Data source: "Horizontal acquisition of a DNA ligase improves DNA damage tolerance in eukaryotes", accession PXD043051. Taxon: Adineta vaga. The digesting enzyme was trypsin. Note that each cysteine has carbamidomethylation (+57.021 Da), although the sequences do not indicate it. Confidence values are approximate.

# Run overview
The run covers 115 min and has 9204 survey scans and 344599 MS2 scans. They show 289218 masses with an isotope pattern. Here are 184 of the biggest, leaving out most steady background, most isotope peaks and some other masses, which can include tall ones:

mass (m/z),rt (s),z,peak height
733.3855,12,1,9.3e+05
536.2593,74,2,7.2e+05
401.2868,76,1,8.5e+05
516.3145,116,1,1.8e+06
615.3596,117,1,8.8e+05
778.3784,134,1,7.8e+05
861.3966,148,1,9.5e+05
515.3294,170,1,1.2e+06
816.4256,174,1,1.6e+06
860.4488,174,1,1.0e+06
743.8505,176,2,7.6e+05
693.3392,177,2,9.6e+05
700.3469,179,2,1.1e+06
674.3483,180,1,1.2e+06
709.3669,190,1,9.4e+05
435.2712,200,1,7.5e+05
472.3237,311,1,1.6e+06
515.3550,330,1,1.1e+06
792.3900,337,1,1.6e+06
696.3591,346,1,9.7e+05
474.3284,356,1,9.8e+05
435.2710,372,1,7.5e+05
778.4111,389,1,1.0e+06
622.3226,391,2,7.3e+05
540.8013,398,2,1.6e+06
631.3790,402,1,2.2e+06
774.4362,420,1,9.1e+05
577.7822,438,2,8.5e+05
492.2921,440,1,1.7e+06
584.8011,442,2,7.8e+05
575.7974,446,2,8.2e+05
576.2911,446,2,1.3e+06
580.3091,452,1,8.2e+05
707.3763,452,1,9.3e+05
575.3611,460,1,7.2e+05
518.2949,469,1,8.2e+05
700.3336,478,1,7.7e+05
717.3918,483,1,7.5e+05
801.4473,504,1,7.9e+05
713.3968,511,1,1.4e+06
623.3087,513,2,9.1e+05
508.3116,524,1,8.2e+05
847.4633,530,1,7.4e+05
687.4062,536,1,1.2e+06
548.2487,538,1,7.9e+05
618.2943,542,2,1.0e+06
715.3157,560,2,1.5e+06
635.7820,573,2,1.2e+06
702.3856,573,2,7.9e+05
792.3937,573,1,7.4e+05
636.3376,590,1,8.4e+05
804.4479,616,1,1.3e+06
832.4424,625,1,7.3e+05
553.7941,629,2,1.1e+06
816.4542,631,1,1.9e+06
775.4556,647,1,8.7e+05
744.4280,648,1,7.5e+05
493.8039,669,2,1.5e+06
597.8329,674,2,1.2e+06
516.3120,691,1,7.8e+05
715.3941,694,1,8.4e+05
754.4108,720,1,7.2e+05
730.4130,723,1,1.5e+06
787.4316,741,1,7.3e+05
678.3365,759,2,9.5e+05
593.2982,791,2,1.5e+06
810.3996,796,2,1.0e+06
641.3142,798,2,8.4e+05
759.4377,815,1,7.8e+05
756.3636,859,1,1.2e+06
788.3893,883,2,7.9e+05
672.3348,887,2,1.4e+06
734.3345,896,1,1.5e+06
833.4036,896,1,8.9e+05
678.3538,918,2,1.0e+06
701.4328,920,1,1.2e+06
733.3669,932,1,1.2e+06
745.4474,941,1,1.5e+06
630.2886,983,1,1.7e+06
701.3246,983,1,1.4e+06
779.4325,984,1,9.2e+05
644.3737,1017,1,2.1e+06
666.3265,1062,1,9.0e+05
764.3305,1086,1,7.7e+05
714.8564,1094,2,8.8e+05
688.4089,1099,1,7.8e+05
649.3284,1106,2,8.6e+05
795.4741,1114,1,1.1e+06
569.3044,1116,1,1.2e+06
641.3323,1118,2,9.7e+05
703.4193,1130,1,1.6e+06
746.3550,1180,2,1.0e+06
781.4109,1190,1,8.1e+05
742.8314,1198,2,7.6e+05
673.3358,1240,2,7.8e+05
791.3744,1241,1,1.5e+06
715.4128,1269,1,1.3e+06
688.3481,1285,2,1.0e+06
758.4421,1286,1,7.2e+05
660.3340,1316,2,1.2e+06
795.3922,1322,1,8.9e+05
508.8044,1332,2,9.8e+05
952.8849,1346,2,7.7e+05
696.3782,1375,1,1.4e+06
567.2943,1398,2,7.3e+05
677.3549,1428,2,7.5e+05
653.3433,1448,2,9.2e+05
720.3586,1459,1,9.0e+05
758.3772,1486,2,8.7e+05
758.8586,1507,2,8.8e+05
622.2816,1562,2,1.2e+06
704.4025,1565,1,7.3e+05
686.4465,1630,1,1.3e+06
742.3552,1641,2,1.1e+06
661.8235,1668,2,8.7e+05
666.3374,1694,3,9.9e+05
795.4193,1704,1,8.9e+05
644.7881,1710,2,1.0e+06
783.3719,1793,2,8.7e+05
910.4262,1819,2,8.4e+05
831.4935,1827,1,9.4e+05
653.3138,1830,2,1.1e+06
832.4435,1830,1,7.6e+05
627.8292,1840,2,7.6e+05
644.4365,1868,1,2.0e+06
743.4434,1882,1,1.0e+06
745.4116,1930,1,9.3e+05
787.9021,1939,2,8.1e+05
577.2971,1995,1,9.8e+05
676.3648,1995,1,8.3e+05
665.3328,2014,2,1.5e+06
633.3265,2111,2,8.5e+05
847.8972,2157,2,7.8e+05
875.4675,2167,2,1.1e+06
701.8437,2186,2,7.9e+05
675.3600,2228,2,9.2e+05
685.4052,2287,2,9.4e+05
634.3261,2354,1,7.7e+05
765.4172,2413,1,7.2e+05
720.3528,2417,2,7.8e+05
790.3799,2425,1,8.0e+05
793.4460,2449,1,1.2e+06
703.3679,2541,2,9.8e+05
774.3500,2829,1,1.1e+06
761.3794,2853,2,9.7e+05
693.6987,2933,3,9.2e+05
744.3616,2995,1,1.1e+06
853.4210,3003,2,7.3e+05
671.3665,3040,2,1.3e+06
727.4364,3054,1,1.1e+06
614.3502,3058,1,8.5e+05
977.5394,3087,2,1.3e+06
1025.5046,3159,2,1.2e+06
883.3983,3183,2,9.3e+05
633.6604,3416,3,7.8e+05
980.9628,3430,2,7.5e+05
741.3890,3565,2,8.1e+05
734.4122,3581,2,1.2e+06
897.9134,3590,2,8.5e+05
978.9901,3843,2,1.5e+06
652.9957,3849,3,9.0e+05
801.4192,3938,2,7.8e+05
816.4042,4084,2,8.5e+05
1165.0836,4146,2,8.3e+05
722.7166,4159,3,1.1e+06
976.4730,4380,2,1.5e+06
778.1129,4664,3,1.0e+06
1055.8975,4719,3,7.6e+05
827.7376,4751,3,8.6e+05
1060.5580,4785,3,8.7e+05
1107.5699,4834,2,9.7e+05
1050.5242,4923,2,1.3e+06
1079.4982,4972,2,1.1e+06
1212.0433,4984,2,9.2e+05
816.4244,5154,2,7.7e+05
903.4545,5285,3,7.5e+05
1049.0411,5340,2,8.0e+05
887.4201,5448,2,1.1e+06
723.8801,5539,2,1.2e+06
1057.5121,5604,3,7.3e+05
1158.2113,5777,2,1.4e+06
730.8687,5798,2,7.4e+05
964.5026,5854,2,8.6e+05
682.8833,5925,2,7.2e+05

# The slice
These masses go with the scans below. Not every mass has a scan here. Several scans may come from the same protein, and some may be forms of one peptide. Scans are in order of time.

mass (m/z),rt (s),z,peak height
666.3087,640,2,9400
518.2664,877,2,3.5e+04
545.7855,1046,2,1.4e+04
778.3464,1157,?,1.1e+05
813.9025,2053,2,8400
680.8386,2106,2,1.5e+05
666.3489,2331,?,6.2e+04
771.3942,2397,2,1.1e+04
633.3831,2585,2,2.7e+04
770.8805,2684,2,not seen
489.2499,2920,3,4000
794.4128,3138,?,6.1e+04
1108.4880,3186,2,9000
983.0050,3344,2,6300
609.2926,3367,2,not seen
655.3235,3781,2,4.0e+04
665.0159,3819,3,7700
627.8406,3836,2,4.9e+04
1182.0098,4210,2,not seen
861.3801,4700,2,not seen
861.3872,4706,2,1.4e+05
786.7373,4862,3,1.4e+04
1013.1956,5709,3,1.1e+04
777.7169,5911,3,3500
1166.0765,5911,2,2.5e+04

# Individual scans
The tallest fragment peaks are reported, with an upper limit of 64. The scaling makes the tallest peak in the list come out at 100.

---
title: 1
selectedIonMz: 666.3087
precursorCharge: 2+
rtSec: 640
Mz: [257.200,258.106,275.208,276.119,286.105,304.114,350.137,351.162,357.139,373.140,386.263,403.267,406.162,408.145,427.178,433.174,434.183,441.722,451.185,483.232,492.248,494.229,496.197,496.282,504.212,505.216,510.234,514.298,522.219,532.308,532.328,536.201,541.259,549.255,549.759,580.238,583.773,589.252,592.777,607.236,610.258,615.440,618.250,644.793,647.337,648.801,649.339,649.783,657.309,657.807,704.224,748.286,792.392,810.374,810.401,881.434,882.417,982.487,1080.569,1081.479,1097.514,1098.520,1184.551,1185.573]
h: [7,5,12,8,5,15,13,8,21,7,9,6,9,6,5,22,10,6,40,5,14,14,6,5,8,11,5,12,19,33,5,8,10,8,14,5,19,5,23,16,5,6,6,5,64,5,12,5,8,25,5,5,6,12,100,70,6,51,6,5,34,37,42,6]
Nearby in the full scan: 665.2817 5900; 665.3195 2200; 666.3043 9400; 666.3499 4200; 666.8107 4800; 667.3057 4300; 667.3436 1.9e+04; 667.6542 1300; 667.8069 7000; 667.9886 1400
Fragment annotation: 275.208 [y2], 403.267 [y3], 532.308 [y4], 647.337 [y5], 810.401 [y6], 881.434 [y7], 982.487 [y8], 1097.514 [y9], 549.255 [y9(2+)], 1184.551 [y10], 592.777 [y10(2+)], 350.137 [b3], 451.185 [b4], 522.219 [b5], 257.200 [y2-H2O], 514.298 [y4-H2O], 792.392 [y6-H2O], 483.232 [y8-NH3(2+)], 583.773 [y10-H2O(2+)], 433.174 [b4-H2O], 504.212 [b5-H2O], 494.229 [a5], 657.309 [precursor-H2O(2+)], 657.807 [precursor-NH3(2+)], 286.105 [internal-SDT-H2O], 304.114 [internal-SDT], 536.201 [internal-YDEQ], 1098.520 [y9+i]
Peptide call: FSDTAYDEQKK (near certain)

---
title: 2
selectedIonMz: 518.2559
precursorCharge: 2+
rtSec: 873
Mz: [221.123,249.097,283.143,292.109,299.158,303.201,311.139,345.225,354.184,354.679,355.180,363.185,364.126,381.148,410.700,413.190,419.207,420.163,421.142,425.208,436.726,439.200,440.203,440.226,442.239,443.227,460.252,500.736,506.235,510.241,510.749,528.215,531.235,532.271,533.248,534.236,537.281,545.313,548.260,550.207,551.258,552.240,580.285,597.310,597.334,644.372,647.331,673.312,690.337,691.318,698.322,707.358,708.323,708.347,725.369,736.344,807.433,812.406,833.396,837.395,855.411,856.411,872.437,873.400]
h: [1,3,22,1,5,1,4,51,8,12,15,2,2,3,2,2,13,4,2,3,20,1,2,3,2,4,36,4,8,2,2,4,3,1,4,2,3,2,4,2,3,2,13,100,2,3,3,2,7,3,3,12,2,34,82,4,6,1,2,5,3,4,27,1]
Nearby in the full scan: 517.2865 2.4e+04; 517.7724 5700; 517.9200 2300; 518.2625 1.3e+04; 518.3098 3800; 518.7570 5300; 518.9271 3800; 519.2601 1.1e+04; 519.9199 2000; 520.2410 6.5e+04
Fragment annotation: 345.225 [y3], 460.252 [y4], 597.310 [y5], 299.158 [y5(2+)], 725.369 [y6], 363.185 [y6(2+)], 872.437 [y7], 436.726 [y7(2+)], 311.139 [b2], 439.200 [b3], 442.239 [y4-H2O], 443.227 [y4-NH3], 580.285 [y5-NH3], 707.358 [y6-H2O], 708.347 [y6-NH3], 354.184 [y6-H2O(2+)], 855.411 [y7-NH3], 283.143 [a2], 413.190 [internal-FQH]
Peptide call: YFQHDGLR (near certain)

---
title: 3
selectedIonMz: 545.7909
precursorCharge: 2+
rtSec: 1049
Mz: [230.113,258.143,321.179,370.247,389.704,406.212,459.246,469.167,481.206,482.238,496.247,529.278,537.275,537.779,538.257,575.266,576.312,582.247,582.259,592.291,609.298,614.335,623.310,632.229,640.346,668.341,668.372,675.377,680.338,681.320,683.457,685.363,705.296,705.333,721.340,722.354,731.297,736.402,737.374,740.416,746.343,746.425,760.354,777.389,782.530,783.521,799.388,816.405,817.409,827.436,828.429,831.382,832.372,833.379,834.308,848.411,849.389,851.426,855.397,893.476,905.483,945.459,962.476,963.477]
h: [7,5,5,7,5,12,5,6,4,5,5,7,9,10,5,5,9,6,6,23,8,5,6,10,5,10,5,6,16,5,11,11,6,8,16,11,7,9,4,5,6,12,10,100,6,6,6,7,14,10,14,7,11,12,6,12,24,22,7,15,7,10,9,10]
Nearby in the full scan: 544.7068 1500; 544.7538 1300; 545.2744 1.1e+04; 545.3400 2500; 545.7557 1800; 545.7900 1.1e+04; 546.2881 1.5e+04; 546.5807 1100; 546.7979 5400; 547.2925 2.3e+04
Fragment annotation: 406.212 [y3], 592.291 [y4], 721.340 [y5], 849.389 [y6], 962.476 [y7], 370.247 [b3], 685.363 [b5], 816.405 [b6], 258.143 [y2-NH3], 575.266 [y4-NH3], 831.382 [y6-H2O], 832.372 [y6-NH3], 945.459 [y7-NH3], 668.341 [b5-NH3], 799.388 [b6-NH3], 537.275 [precursor-NH3(2+)], 537.779 [precursor-NH3(2+)+i], 963.477 [y7+i]
Peptide call: KLQEWMQK (near certain)

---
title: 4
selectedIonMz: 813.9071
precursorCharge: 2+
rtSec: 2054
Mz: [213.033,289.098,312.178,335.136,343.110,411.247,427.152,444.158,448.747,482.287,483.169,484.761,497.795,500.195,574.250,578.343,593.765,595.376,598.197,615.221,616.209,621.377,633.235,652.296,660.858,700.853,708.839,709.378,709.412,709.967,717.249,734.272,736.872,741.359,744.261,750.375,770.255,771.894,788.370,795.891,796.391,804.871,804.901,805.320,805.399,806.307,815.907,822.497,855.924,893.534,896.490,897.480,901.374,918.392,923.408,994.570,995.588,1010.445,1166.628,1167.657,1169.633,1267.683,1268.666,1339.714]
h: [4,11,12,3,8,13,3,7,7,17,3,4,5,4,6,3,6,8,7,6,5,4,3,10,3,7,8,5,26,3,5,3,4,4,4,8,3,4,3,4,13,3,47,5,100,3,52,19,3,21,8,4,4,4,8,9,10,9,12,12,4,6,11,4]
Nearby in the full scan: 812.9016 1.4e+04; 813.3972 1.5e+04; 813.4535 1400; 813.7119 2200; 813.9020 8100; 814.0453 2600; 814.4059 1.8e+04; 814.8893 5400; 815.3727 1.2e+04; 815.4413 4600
Fragment annotation: 312.178 [y2], 411.247 [y3], 482.287 [y4], 595.376 [y5], 709.412 [y6], 822.497 [y7], 893.534 [y8], 994.570 [y9], 497.795 [y9(2+)], 1166.628 [y11], 1267.683 [y12], 289.098 [b2], 633.235 [b6], 734.272 [b7], 805.320 [b8], 918.392 [b9], 578.343 [y5-NH3], 660.858 [y13-H2O(2+)], 741.359 [y14-NH3(2+)], 343.110 [b3-NH3], 444.158 [b4-NH3], 500.195 [b5-H2O], 615.221 [b6-H2O], 616.209 [b6-NH3], 717.249 [b7-NH3], 901.374 [b9-NH3], 804.901 [precursor-H2O(2+)], 805.399 [precursor-NH3(2+)]
Peptide call: QCATGDTALNLAVHR (near certain)

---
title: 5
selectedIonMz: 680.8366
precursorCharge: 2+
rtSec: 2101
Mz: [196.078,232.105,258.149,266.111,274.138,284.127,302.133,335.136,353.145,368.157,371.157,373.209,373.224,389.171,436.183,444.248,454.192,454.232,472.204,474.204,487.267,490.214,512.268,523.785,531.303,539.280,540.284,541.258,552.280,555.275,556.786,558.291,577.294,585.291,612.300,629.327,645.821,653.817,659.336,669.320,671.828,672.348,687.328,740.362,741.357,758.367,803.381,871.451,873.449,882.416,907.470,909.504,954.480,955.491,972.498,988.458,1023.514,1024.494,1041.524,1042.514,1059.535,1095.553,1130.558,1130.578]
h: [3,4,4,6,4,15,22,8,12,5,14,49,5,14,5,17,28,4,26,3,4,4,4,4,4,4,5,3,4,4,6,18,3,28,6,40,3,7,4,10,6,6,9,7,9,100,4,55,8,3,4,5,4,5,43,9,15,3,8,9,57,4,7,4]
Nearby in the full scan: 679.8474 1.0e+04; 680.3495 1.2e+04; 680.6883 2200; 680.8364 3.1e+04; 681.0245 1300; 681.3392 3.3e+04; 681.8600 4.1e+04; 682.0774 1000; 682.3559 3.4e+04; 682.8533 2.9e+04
Fragment annotation: 373.209 [y3], 444.248 [y4], 558.291 [y5], 659.336 [y6], 972.498 [y9], 1059.535 [y10], 1130.578 [y11], 302.133 [b3], 389.171 [b4], 803.381 [b8], 988.458 [b10], 258.149 [y2-H2O], 540.284 [y5-H2O], 541.258 [y5-NH3], 954.480 [y9-H2O], 955.491 [y9-NH3], 1041.524 [y10-H2O], 1042.514 [y10-NH3], 556.786 [y11-H2O(2+)], 284.127 [b3-H2O], 371.157 [b4-H2O], 555.275 [b6-H2O], 274.138 [a3], 671.828 [precursor-H2O(2+)]
Peptide call: (ac)-STASAIETNAPEK (likely); else (ac)-STAASIETNAPEK (long shot)

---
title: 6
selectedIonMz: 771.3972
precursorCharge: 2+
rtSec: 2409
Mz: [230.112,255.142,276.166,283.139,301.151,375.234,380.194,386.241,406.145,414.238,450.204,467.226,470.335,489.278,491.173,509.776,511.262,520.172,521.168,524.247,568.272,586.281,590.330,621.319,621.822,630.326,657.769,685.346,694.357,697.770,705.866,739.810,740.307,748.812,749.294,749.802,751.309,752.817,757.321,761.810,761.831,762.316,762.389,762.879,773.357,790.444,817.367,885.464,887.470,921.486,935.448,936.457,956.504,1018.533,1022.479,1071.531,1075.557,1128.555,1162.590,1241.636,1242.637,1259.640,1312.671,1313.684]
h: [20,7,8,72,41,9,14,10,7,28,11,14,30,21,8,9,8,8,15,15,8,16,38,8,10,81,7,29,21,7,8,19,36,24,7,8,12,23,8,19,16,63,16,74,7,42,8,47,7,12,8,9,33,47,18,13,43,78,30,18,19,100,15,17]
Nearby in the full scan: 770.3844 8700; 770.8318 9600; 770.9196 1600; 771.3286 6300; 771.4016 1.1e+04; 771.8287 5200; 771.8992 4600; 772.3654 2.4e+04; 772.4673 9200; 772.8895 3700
Fragment annotation: 470.335 [y4], 885.464 [y8], 956.504 [y9], 1071.531 [y10], 1128.555 [y11], 1241.636 [y12], 621.319 [y12(2+)], 1312.671 [y13], 230.112 [b2], 301.151 [b3], 414.238 [b4], 586.281 [b6], 283.139 [b3-H2O], 568.272 [b6-H2O], 386.241 [a4], 762.389 [precursor-H2O(2+)], 762.879 [precursor-NH3(2+)], 621.822 [y12(2+)+i], 1242.637 [y12+i], 1313.684 [y13+i]
Peptide call: TQAIGDAGENDPLIK (near certain)

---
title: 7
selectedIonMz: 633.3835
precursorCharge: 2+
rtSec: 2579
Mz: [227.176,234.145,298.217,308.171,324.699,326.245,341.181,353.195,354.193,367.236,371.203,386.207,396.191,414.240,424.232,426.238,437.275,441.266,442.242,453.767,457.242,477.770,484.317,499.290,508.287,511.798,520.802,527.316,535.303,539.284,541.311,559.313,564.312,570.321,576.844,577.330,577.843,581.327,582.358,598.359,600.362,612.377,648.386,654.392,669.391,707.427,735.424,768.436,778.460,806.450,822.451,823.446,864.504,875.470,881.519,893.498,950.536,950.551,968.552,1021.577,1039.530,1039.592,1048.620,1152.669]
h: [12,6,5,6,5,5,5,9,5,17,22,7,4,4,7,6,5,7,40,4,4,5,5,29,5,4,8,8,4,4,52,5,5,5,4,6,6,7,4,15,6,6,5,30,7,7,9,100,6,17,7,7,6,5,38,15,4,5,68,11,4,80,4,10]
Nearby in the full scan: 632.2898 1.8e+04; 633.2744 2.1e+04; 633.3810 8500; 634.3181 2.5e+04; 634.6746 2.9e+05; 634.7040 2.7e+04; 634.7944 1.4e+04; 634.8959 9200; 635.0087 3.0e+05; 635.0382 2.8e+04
Fragment annotation: 234.145 [y2], 371.203 [y3], 442.242 [y4], 541.311 [y5], 654.392 [y6], 768.436 [y7], 881.519 [y8], 441.266 [y8(2+)], 968.552 [y9], 1039.592 [y10], 1152.669 [y11], 576.844 [y11(2+)], 227.176 [b2], 298.217 [b3], 612.377 [b6], 353.195 [y3-H2O], 424.232 [y4-H2O], 864.504 [y8-NH3], 950.536 [y9-H2O], 1021.577 [y10-H2O], 367.236 [b4-H2O], 308.171 [internal-VAH], 386.207 [internal-ASLN]
Peptide call: LLASLNLVAHSK (near certain)

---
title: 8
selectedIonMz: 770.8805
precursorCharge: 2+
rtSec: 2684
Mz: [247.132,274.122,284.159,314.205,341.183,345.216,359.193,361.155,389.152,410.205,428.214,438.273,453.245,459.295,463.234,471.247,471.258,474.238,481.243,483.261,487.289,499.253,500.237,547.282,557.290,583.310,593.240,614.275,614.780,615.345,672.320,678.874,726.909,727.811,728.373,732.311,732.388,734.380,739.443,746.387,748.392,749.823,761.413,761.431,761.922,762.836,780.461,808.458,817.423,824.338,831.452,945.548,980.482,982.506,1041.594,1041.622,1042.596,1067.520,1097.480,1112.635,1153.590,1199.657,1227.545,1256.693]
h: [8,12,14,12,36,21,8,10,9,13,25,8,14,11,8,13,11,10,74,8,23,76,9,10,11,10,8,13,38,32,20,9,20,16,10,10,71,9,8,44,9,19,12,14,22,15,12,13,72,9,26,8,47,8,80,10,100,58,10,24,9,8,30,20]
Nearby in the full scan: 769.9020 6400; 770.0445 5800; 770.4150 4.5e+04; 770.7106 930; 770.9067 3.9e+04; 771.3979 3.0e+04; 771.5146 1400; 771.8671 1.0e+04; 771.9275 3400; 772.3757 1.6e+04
Fragment annotation: 345.216 [y3], 487.289 [y5], 615.345 [y6], 746.387 [y7], 817.423 [y8], 980.482 [y9], 1067.520 [y10], 1227.545 [y11], 614.275 [y11(2+)], 314.205 [b3], 474.238 [b4], 728.373 [y7-H2O], 341.183 [internal-AATP], 361.155 [internal-LCS]
Peptide call: TVLCSYAMQAATPK (near certain)

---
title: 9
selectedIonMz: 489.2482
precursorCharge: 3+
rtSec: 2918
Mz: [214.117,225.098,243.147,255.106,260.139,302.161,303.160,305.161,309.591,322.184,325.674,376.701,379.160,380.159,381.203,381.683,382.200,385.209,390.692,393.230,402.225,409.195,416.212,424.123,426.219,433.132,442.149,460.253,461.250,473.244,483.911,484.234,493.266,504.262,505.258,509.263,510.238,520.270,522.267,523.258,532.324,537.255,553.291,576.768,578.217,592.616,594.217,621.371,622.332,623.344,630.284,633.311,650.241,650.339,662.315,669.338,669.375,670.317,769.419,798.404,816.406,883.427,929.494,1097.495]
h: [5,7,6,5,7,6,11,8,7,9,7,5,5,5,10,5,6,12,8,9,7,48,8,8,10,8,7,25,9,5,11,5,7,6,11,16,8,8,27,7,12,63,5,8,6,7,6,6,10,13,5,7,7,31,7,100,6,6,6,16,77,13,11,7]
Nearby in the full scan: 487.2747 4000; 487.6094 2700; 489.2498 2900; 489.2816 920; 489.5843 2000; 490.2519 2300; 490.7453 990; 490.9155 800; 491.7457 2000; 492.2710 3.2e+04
Fragment annotation: 322.184 [y2], 393.230 [y3], 522.267 [y4], 669.338 [y5], 816.406 [y6], 929.494 [y7], 409.195 [b3], 537.255 [b4], 650.339 [b5], 325.674 [b5(2+)], 305.161 [y2-NH3], 504.262 [y4-H2O], 798.404 [y6-H2O], 520.270 [y8-H2O(2+)], 255.106 [b2-NH3], 633.311 [b5-NH3], 390.692 [b6-NH3(2+)], 381.203 [a3], 509.263 [a4]
Peptide call: RDHQLFFEAFR (near certain)

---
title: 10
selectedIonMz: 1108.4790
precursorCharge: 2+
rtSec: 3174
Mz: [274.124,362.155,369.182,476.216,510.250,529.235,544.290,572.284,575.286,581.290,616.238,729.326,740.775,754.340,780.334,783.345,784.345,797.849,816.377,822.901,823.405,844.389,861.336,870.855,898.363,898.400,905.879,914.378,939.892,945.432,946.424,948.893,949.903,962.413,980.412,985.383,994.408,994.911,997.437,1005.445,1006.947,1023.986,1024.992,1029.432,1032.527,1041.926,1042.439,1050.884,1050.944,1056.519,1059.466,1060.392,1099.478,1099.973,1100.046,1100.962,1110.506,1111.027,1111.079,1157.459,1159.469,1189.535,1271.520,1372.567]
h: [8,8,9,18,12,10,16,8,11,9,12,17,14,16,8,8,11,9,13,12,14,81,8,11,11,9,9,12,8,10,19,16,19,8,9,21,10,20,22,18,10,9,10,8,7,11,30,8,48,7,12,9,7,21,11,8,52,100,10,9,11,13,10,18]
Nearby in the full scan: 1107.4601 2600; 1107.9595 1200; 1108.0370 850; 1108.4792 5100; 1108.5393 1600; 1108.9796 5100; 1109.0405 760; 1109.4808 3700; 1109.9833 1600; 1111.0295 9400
Fragment annotation: 476.216 [y4], 575.286 [y5], 844.389 [y8], 945.432 [y9], 1059.466 [y10], 510.250 [b4], 581.290 [b5], 783.345 [b7], 898.363 [b8], 1157.459 [b10], 1271.520 [b11], 1372.567 [b12], 870.855 [b16(2+)], 914.378 [b17(2+)], 994.408 [b18(2+)], 1050.944 [b19(2+)], 729.326 [y7-H2O], 1042.439 [y10-NH3], 905.879 [b17-NH3(2+)], 985.383 [b18-H2O(2+)], 1041.926 [b19-H2O(2+)], 1099.478 [precursor-H2O(2+)], 1099.973 [precursor-NH3(2+)], 274.124 [internal-CL], 616.238 [internal-PGDVSC], 994.911 [b18(2+)+i]
Peptide call: IHCVADSDCVNTPGDVSCLP (near certain)

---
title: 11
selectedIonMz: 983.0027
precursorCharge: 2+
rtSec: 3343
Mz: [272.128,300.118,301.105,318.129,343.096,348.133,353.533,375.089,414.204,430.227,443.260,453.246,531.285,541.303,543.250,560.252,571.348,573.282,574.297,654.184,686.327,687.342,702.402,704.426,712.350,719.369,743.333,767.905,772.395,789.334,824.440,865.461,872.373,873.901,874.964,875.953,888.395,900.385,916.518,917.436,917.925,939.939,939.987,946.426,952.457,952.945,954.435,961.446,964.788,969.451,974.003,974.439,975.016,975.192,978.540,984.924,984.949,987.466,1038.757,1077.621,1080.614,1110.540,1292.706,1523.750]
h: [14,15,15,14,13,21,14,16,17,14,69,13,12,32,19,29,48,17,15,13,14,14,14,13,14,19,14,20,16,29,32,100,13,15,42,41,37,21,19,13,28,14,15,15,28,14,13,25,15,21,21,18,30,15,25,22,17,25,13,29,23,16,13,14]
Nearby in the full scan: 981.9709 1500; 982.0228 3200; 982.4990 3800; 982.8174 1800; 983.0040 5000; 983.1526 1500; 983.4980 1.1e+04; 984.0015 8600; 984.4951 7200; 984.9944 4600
Fragment annotation: 443.260 [y4], 571.348 [y5], 702.402 [y6], 865.461 [y7], 978.540 [y8], 1077.621 [y9], 767.905 [y13(2+)], 824.440 [y14(2+)], 874.964 [y15(2+)], 318.129 [b3], 560.252 [b5], 789.334 [b7], 888.395 [b8], 987.466 [b9], 300.118 [b3-H2O], 969.451 [b9-H2O], 974.003 [precursor-H2O(2+)]
Peptide call: SETLENDVVLYMKPAQK (near certain)

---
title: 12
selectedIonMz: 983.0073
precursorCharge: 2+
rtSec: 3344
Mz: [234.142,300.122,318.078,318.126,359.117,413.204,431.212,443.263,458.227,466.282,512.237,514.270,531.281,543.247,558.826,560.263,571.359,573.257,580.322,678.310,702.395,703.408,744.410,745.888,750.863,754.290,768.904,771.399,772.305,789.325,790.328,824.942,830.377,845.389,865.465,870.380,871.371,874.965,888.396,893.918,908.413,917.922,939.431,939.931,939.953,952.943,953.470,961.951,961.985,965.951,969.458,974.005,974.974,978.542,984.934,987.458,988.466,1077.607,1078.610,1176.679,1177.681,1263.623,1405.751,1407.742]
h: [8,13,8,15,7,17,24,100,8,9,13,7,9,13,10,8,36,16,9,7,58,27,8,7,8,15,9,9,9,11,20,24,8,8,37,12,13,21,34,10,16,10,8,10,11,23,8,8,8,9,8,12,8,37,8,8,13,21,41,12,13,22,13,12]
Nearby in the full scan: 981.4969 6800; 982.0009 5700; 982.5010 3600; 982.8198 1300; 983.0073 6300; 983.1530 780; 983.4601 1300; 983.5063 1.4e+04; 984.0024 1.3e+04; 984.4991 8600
Same precursor as scan 11 and at about the same time. The peaks in common include scan 11's b9, y4, y5, y6, y7, y8, y9 and y15(2+).
Fragment annotation: 443.263 [y4], 571.359 [y5], 702.395 [y6], 865.465 [y7], 978.542 [y8], 1077.607 [y9], 1176.679 [y10], 1405.751 [y12], 874.965 [y15(2+)], 318.126 [b3], 431.212 [b4], 560.263 [b5], 789.325 [b7], 888.396 [b8], 987.458 [b9], 1263.623 [b11], 580.322 [y10-NH3(2+)], 300.122 [b3-H2O], 413.204 [b4-H2O], 772.305 [b7-NH3], 870.380 [b8-H2O], 871.371 [b8-NH3], 969.458 [b9-H2O], 974.005 [precursor-H2O(2+)], 359.117 [internal-END], 458.227 [internal-TLEN], 1177.681 [y10+i]
Peptide call: SETLENDVVLYMKPAQK (near certain)

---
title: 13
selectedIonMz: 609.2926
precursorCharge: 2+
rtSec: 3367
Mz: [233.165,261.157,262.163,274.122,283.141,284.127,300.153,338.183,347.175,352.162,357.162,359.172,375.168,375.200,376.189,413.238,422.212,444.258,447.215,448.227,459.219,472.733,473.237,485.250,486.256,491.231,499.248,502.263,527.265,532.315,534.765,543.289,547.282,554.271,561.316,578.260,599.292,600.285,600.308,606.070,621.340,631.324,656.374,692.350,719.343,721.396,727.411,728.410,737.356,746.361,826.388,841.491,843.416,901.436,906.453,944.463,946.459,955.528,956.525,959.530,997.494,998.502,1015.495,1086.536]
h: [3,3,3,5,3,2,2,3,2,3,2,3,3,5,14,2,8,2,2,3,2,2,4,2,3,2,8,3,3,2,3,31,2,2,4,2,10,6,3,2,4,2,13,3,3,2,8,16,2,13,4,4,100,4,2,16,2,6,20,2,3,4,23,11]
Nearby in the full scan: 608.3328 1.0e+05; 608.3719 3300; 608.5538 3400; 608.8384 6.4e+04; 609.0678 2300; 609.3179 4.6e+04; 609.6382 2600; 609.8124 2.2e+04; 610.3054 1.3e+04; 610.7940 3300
Fragment annotation: 338.183 [y2], 485.250 [y3], 599.292 [y4], 746.361 [y5], 843.416 [y6], 422.212 [y6(2+)], 944.463 [y7], 472.733 [y7(2+)], 1015.495 [y8], 1086.536 [y9], 274.122 [b3], 375.168 [b4], 826.388 [y6-NH3], 997.494 [y8-H2O], 499.248 [y8-H2O(2+)], 534.765 [y9-H2O(2+)], 357.162 [b4-H2O], 347.175 [a4], 600.285 [precursor-H2O(2+)], 359.172 [internal-PFN]
Peptide call: MAATPFNFYR (near certain)

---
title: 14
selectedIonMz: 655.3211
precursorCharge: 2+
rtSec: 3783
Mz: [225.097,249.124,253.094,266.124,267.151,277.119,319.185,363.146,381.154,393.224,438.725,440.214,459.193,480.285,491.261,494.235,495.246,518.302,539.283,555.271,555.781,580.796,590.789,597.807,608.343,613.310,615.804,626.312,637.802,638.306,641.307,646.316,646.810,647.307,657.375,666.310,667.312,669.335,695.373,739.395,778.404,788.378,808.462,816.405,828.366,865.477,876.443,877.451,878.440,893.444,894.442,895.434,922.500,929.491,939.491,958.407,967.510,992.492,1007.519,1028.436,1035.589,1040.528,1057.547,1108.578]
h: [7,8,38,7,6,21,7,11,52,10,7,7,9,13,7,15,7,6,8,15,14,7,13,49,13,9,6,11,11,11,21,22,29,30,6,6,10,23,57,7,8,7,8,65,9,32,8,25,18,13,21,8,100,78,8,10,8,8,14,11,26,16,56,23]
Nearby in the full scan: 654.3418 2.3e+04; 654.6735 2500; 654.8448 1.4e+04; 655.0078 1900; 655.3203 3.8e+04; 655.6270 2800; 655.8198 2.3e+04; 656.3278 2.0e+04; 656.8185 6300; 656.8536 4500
Compared with scan 9, the neutral mass is about 156.10 Da lighter. Shared peaks include that scan's y3, y5, y6 and y7. Moved by the same mass: that scan's b3 to 253.094 (b2 here), b4 to 381.154 (b3 here), b5 to 494.235 (b4 here).
Fragment annotation: 393.224 [y3], 669.335 [y5], 816.405 [y6], 929.491 [y7], 1057.547 [y8], 597.807 [y9(2+)], 253.094 [b2], 381.154 [b3], 494.235 [b4], 641.307 [b5], 788.378 [b6], 1040.528 [y8-NH3], 363.146 [b3-H2O], 225.097 [a2], 613.310 [a5], 646.316 [precursor-H2O(2+)], 646.810 [precursor-NH3(2+)], 249.124 [internal-FE-CO], 266.124 [internal-HQ], 277.119 [internal-FE], 647.307 [precursor-NH3(2+)+i]
Peptide call: DHQLFFEAFR (near certain)

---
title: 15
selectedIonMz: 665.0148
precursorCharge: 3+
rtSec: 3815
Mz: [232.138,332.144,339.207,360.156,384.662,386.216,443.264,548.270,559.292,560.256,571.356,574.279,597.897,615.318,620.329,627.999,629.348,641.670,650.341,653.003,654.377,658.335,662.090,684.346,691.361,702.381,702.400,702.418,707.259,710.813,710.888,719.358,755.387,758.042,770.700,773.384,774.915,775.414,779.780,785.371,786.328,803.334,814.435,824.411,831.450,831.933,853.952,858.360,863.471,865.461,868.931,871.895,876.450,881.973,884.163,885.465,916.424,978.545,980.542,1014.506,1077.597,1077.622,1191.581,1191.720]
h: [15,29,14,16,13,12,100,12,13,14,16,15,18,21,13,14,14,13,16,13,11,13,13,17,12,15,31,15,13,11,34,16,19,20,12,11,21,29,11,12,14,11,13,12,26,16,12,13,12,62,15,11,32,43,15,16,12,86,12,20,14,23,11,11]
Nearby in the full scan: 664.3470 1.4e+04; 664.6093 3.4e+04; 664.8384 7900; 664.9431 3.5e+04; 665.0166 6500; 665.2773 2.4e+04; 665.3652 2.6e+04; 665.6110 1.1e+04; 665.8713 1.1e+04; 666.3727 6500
Fragment annotation: 443.264 [y4], 571.356 [y5], 702.400 [y6], 865.461 [y7], 978.545 [y8], 1077.622 [y9], 774.915 [y13(2+)], 831.450 [y14(2+)], 881.973 [y15(2+)], 332.144 [b3], 574.279 [b5], 803.334 [b7], 916.424 [b8], 824.411 [b14(2+)], 786.328 [b7-NH3], 775.414 [y13(2+)+i]
Peptide call: TETLENDIVLYMKPAQK (near certain)

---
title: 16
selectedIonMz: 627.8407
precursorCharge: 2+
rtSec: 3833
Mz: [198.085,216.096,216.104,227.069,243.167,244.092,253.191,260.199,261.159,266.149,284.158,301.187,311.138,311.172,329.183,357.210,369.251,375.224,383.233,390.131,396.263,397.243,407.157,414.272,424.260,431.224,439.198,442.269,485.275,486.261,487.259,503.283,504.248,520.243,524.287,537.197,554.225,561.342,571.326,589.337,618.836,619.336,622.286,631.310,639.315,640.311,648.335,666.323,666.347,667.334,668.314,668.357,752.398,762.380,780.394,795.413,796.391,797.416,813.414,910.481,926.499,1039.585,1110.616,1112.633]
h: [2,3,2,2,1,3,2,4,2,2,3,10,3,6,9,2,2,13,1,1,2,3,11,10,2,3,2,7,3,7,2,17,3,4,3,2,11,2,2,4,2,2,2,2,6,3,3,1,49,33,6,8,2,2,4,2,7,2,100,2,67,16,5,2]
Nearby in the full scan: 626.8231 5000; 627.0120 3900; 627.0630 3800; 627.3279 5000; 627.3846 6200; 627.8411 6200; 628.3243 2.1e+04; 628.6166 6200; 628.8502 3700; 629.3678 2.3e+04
Fragment annotation: 260.199 [y2], 375.224 [y3], 503.283 [y4], 666.347 [y5], 813.414 [y6], 926.499 [y7], 1039.585 [y8], 1110.616 [y9], 216.096 [b3], 329.183 [b4], 442.269 [b5], 589.337 [b6], 752.398 [b7], 243.167 [y2-NH3], 357.210 [y3-H2O], 485.275 [y4-H2O], 486.261 [y4-NH3], 648.335 [y5-H2O], 795.413 [y6-H2O], 796.391 [y6-NH3], 198.085 [b3-H2O], 311.172 [b4-H2O], 424.260 [b5-H2O], 571.326 [b6-H2O], 301.187 [a4], 414.272 [a5], 561.342 [a6], 618.836 [precursor-H2O(2+)], 244.092 [internal-QD], 261.159 [internal-LF], 311.138 [internal-FY], 407.157 [internal-YQD], 439.198 [internal-FYQ], 520.243 [internal-YQDL], 554.225 [internal-FYQD], 619.336 [precursor-H2O(2+)+i]
Peptide call: GSALLFYQDLK (likely); else GSAILFYQDLK (long shot)

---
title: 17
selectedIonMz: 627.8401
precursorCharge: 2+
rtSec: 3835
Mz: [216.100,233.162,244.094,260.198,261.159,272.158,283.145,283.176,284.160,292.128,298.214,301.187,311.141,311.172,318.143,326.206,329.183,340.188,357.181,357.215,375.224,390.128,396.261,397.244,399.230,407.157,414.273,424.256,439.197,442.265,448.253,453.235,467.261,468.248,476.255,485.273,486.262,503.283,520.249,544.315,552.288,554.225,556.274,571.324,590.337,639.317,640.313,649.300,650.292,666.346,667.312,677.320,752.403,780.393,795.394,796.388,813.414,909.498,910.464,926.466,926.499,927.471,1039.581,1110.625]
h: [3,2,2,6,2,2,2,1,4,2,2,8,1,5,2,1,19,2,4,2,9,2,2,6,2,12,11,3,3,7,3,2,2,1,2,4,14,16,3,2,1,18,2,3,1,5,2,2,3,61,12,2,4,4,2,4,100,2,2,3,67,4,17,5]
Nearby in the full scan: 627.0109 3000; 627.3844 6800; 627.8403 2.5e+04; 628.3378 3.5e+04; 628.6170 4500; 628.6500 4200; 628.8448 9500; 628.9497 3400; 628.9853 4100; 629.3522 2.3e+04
Fragment annotation: 260.198 [y2], 375.224 [y3], 503.283 [y4], 666.346 [y5], 813.414 [y6], 926.499 [y7], 1039.581 [y8], 1110.625 [y9], 216.100 [b3], 329.183 [b4], 442.265 [b5], 752.403 [b7], 357.215 [y3-H2O], 485.273 [y4-H2O], 486.262 [y4-NH3], 795.394 [y6-H2O], 796.388 [y6-NH3], 311.172 [b4-H2O], 424.256 [b5-H2O], 571.324 [b6-H2O], 301.187 [a4], 414.273 [a5], 244.094 [internal-QD], 261.159 [internal-LF], 272.158 [internal-SAL], 283.145 [internal-FY-CO], 292.128 [internal-YQ], 298.214 [internal-ALL], 311.141 [internal-FY], 407.157 [internal-YQD], 439.197 [internal-FYQ], 554.225 [internal-FYQD]
Peptide call: GSALLFYQDLK (likely); else GSAILFYQDLK (long shot)

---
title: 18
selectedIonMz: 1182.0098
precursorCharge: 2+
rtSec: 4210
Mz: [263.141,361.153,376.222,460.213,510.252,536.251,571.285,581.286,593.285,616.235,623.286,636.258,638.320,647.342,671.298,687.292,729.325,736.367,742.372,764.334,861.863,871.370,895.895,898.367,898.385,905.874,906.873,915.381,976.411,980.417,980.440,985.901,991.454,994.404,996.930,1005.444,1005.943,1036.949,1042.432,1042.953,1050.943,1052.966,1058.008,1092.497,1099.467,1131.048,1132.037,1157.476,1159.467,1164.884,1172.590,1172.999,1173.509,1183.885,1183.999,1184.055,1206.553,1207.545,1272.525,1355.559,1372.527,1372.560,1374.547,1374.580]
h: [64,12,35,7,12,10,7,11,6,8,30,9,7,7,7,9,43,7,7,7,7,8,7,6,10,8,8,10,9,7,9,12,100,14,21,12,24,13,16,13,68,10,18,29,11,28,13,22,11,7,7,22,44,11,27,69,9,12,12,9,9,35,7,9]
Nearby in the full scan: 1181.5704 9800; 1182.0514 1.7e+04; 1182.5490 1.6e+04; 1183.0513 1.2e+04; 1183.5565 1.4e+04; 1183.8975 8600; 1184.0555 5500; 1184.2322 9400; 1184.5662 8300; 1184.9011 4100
Against scan 10, the neutral mass is about 147.06 Da heavier. Recurring here: scan 10's b4, b5, b8, b10, b12, b18(2+) and b19(2+). Moved by the same mass: that scan's y4 to 623.286 (y5 here), y8 to 991.454 (y9 here), y9 to 1092.497 (y10 here), y10 to 1206.553 (y11 here).
Fragment annotation: 263.141 [y2], 376.222 [y3], 536.251 [y4], 623.286 [y5], 991.454 [y9], 1092.497 [y10], 1206.553 [y11], 510.252 [b4], 581.286 [b5], 898.367 [b8], 1157.476 [b10], 636.258 [b11(2+)], 1372.560 [b12], 994.404 [b18(2+)], 1050.943 [b19(2+)], 1099.467 [b20(2+)], 1355.559 [b12-NH3], 861.863 [b16-H2O(2+)], 905.874 [b17-NH3(2+)], 985.901 [b18-NH3(2+)], 1042.432 [b19-NH3(2+)], 1172.999 [precursor-H2O(2+)], 1173.509 [precursor-NH3(2+)], 361.153 [internal-SCL], 616.235 [internal-PGDVSC]
Peptide call: IHCVADSDCVNTPGDVSCLPF (near certain)

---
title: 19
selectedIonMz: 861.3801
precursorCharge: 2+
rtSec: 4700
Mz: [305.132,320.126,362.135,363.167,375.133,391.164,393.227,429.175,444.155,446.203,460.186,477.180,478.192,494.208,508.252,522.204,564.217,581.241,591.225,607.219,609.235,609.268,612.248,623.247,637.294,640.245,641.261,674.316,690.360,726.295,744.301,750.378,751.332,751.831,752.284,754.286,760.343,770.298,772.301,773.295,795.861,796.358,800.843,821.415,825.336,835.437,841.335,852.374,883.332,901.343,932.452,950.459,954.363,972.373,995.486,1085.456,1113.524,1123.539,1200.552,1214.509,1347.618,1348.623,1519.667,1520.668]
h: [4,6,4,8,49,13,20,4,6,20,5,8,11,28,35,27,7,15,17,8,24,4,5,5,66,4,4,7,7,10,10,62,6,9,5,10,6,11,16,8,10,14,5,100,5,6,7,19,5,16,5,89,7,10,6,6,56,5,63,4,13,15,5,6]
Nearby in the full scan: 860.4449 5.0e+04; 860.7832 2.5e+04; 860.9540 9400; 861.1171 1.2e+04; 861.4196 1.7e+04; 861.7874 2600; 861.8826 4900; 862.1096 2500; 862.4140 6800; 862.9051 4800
Fragment annotation: 950.459 [y9], 1113.524 [y10], 1347.618 [y12], 674.316 [y12(2+)], 795.861 [y14(2+)], 375.133 [b3], 609.235 [b5], 772.301 [b6], 932.452 [y9-H2O], 444.155 [b4-H2O], 591.225 [b5-H2O], 754.286 [b6-H2O], 744.301 [a6], 852.374 [precursor-H2O(2+)], 478.192 [internal-QDSF], 796.358 [y14(2+)+i], 1348.623 [y12+i]
Peptide call: MQDSFYGLIGCTSSR (very likely)

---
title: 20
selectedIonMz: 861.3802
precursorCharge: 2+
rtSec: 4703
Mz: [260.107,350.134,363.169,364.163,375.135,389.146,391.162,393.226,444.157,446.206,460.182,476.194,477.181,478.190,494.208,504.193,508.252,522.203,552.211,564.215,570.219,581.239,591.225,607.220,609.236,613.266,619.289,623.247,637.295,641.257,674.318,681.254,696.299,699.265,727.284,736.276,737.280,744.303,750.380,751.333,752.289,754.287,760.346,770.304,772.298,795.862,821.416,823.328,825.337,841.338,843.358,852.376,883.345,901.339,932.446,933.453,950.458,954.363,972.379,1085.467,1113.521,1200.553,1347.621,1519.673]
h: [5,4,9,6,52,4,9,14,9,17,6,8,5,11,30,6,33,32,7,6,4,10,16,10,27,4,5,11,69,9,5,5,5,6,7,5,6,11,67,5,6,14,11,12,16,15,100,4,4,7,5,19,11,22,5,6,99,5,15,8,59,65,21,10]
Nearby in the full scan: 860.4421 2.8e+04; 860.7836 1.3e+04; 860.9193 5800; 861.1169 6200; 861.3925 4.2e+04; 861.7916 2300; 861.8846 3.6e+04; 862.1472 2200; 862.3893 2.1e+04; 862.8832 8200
The same precursor as scan 19 and at about the same time. Shared peaks include scan 19's b3, b5, b6, y9, y10, y12, y12(2+) and y14(2+).
Fragment annotation: 950.458 [y9], 1113.521 [y10], 1347.621 [y12], 674.318 [y12(2+)], 795.862 [y14(2+)], 260.107 [b2], 375.135 [b3], 609.236 [b5], 772.298 [b6], 932.446 [y9-H2O], 933.453 [y9-NH3], 444.157 [b4-H2O], 591.225 [b5-H2O], 754.287 [b6-H2O], 581.239 [a5], 744.303 [a6], 852.376 [precursor-H2O(2+)], 350.134 [internal-DSF], 478.190 [internal-QDSF]
Peptide call: MQDSFYGLIGCTSSR (likely); else MQDFSYGLIGCTSSR (long shot)

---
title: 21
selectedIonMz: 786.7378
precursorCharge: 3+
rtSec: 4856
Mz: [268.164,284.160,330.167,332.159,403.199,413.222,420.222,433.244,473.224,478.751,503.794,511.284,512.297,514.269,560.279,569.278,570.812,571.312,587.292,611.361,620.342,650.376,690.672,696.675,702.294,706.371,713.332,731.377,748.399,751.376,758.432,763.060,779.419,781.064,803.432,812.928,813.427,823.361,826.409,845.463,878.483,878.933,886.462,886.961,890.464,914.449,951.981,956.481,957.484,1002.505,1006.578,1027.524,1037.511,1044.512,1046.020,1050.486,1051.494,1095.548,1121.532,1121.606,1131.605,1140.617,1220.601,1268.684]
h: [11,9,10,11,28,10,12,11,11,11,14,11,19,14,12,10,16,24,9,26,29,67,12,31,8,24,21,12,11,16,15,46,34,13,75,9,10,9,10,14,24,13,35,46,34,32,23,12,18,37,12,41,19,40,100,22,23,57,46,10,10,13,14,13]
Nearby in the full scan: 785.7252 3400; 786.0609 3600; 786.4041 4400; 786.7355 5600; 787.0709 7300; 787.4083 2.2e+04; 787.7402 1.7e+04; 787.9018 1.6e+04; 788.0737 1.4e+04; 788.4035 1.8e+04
Fragment annotation: 650.376 [y5], 779.419 [y6], 878.483 [y7], 1006.578 [y8], 503.794 [y8(2+)], 1121.606 [y9], 1268.684 [y10], 748.399 [y12(2+)], 812.928 [y13(2+)], 886.462 [y14(2+)], 951.981 [y15(2+)], 1002.505 [y16(2+)], 1046.020 [y17(2+)], 1095.548 [y18(2+)], 763.060 [y19(3+)], 268.164 [b3], 587.292 [b6], 1037.511 [y17-NH3(2+)], 569.278 [b6-H2O], 781.064 [precursor-NH3(3+)], 284.160 [internal-PVS], 813.427 [y13(2+)+i], 886.961 [y14(2+)+i]
Peptide call: APVSTMFENIFDKVEPHLQR (likely)

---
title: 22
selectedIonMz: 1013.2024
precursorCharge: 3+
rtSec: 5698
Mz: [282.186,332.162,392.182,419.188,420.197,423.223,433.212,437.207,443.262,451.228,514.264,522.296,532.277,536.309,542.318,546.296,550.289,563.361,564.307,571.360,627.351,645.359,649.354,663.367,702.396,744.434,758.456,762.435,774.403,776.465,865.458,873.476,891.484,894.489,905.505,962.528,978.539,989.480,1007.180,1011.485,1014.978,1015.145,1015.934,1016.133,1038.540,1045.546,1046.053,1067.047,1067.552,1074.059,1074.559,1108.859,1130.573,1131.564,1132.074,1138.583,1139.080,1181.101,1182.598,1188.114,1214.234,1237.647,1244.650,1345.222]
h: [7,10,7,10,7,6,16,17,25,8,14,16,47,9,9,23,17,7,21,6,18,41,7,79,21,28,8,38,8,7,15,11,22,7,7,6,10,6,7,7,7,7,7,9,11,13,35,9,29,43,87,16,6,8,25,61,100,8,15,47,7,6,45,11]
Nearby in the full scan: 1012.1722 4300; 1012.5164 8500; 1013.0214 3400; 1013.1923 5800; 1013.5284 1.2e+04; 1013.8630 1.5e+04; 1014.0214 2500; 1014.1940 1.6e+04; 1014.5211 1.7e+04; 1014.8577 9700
Against scan 15, the neutral mass is about 1044.56 Da heavier. Recurring here: scan 15's y4, y5, y6, y7 and y8.
Fragment annotation: 443.262 [y4], 571.360 [y5], 702.396 [y6], 865.458 [y7], 978.539 [y8], 1074.059 [y19(2+)], 1138.583 [y20(2+)], 1188.114 [y21(2+)], 1244.650 [y22(2+)], 437.207 [b4], 550.289 [b5], 663.367 [b6], 762.435 [b7], 891.484 [b8], 1045.546 [b10], 332.162 [b3-H2O], 419.188 [b4-H2O], 532.277 [b5-H2O], 645.359 [b6-H2O], 744.434 [b7-H2O], 873.476 [b8-H2O], 522.296 [a5], 1007.180 [precursor-H2O(3+)], 1074.559 [y19(2+)+i], 1139.080 [y20(2+)+i]
Peptide call: VSYSILVEGPTETLENDIVLYMKPAQK (very likely)

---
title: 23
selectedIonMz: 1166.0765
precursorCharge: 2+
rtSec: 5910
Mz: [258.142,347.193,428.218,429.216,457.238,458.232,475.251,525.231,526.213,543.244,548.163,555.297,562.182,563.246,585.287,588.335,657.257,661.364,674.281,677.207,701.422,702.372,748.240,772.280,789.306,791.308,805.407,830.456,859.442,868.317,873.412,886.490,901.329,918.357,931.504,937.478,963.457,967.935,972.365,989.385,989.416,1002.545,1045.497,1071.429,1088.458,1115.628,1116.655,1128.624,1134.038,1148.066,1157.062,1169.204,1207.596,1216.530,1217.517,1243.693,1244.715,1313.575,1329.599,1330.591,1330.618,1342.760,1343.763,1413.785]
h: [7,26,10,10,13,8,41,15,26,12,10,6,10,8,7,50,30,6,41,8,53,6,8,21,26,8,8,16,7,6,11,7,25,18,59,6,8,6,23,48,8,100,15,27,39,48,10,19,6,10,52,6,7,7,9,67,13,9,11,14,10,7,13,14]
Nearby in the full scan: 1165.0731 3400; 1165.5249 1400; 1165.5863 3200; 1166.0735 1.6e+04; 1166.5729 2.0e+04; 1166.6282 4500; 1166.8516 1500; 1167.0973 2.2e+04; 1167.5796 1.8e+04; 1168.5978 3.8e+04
Fragment annotation: 347.193 [y3], 475.251 [y4], 588.335 [y5], 701.422 [y6], 830.456 [y7], 1045.497 [y19(2+)], 428.218 [b4], 543.244 [b5], 258.142 [y2-H2O], 457.238 [y4-H2O], 458.232 [y4-NH3], 525.231 [b5-H2O], 526.213 [b5-NH3], 1313.575 [b12-H2O], 1157.062 [precursor-H2O(2+)]
Peptide call: QIADDM(ox)DEAVQVAVELIQAEK (very likely)

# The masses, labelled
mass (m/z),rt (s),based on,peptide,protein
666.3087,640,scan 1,FSDTAYDEQKK,a variant or close relative of SDE2-like domain-containing protein (A0A815FW79)
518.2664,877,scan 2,YFQHDGLR,DUF2252 domain-containing protein (A0A815MKE7)
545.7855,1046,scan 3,KLQEWMQK,SDE2-like domain-containing protein (A0A815FW79)
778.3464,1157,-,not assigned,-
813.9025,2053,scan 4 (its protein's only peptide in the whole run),QCATGDTALNLAVHR,F5/8 type C domain-containing protein (A0A813RFX5) (rests on one peptide)
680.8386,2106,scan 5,(ac)-STASAIETNAPEK (uncertain),-
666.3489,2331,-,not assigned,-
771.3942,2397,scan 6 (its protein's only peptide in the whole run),TQAIGDAGENDPLIK,Angiotensin-converting enzyme (A0A814RGW9) (rests on one peptide)
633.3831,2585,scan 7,LLASLNLVAHSK,DUF2252 domain-containing protein (A0A815MKE7)
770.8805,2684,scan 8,TVLCSYAMQAATPK,a variant or close relative of DUF2252 domain-containing protein (A0A815MKE7)
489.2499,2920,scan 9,RDHQLFFEAFR,DUF2252 domain-containing protein (A0A815MKE7)
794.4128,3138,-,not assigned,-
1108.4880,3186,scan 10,IHCVADSDCVNTPGDVSCLP,DUF2252 domain-containing protein (A0A815MKE7)
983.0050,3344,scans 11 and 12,SETLENDVVLYMKPAQK,a variant or close relative of DUF2252 domain-containing protein (A0A815MKE7)
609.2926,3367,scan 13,MAATPFNFYR,DUF2252 domain-containing protein (A0A815MKE7)
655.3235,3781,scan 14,DHQLFFEAFR,DUF2252 domain-containing protein (A0A815MKE7)
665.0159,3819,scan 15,TETLENDIVLYMKPAQK,DUF2252 domain-containing protein (A0A815MKE7)
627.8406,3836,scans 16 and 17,GSALLFYQDLK (I or L uncertain),DUF2252 domain-containing protein (A0A815MKE7)
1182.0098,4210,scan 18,IHCVADSDCVNTPGDVSCLPF,DUF2252 domain-containing protein (A0A815MKE7)
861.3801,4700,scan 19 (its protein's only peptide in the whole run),MQDSFYGLIGCTSSR,ERAP1-like C-terminal domain-containing protein (A0A815VCU5) (rests on one peptide)
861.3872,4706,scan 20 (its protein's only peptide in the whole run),MQDSFYGLIGCTSSR (uncertain),"ERAP1-like C-terminal domain-containing protein (A0A815VCU5), if the peptide is right (rests on one peptide)"
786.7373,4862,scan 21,APVSTMFENIFDKVEPHLQR (uncertain),-
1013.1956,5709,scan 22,VSYSILVEGPTETLENDIVLYMKPAQK,DUF2252 domain-containing protein (A0A815MKE7)
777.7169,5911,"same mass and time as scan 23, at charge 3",QIADDM(ox)DEAVQVAVELIQAEK,SDE2-like domain-containing protein (A0A815FW79)
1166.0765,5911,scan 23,QIADDM(ox)DEAVQVAVELIQAEK,SDE2-like domain-containing protein (A0A815FW79)

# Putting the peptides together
- Scans 1, 3 and 23: 3 peptides of SDE2-like domain-containing protein (EDS130_LOCUS19462, A0A815FW79, Adineta ricciae) or of its close relatives.
- Scans 2, 7, 8, 9, 10, 11, 12, 13, 14, 15, 16, 17, 18 and 22: 12 peptides of DUF2252 domain-containing protein (EDS130_LOCUS35708, A0A815MKE7, Adineta ricciae) or of its close relatives.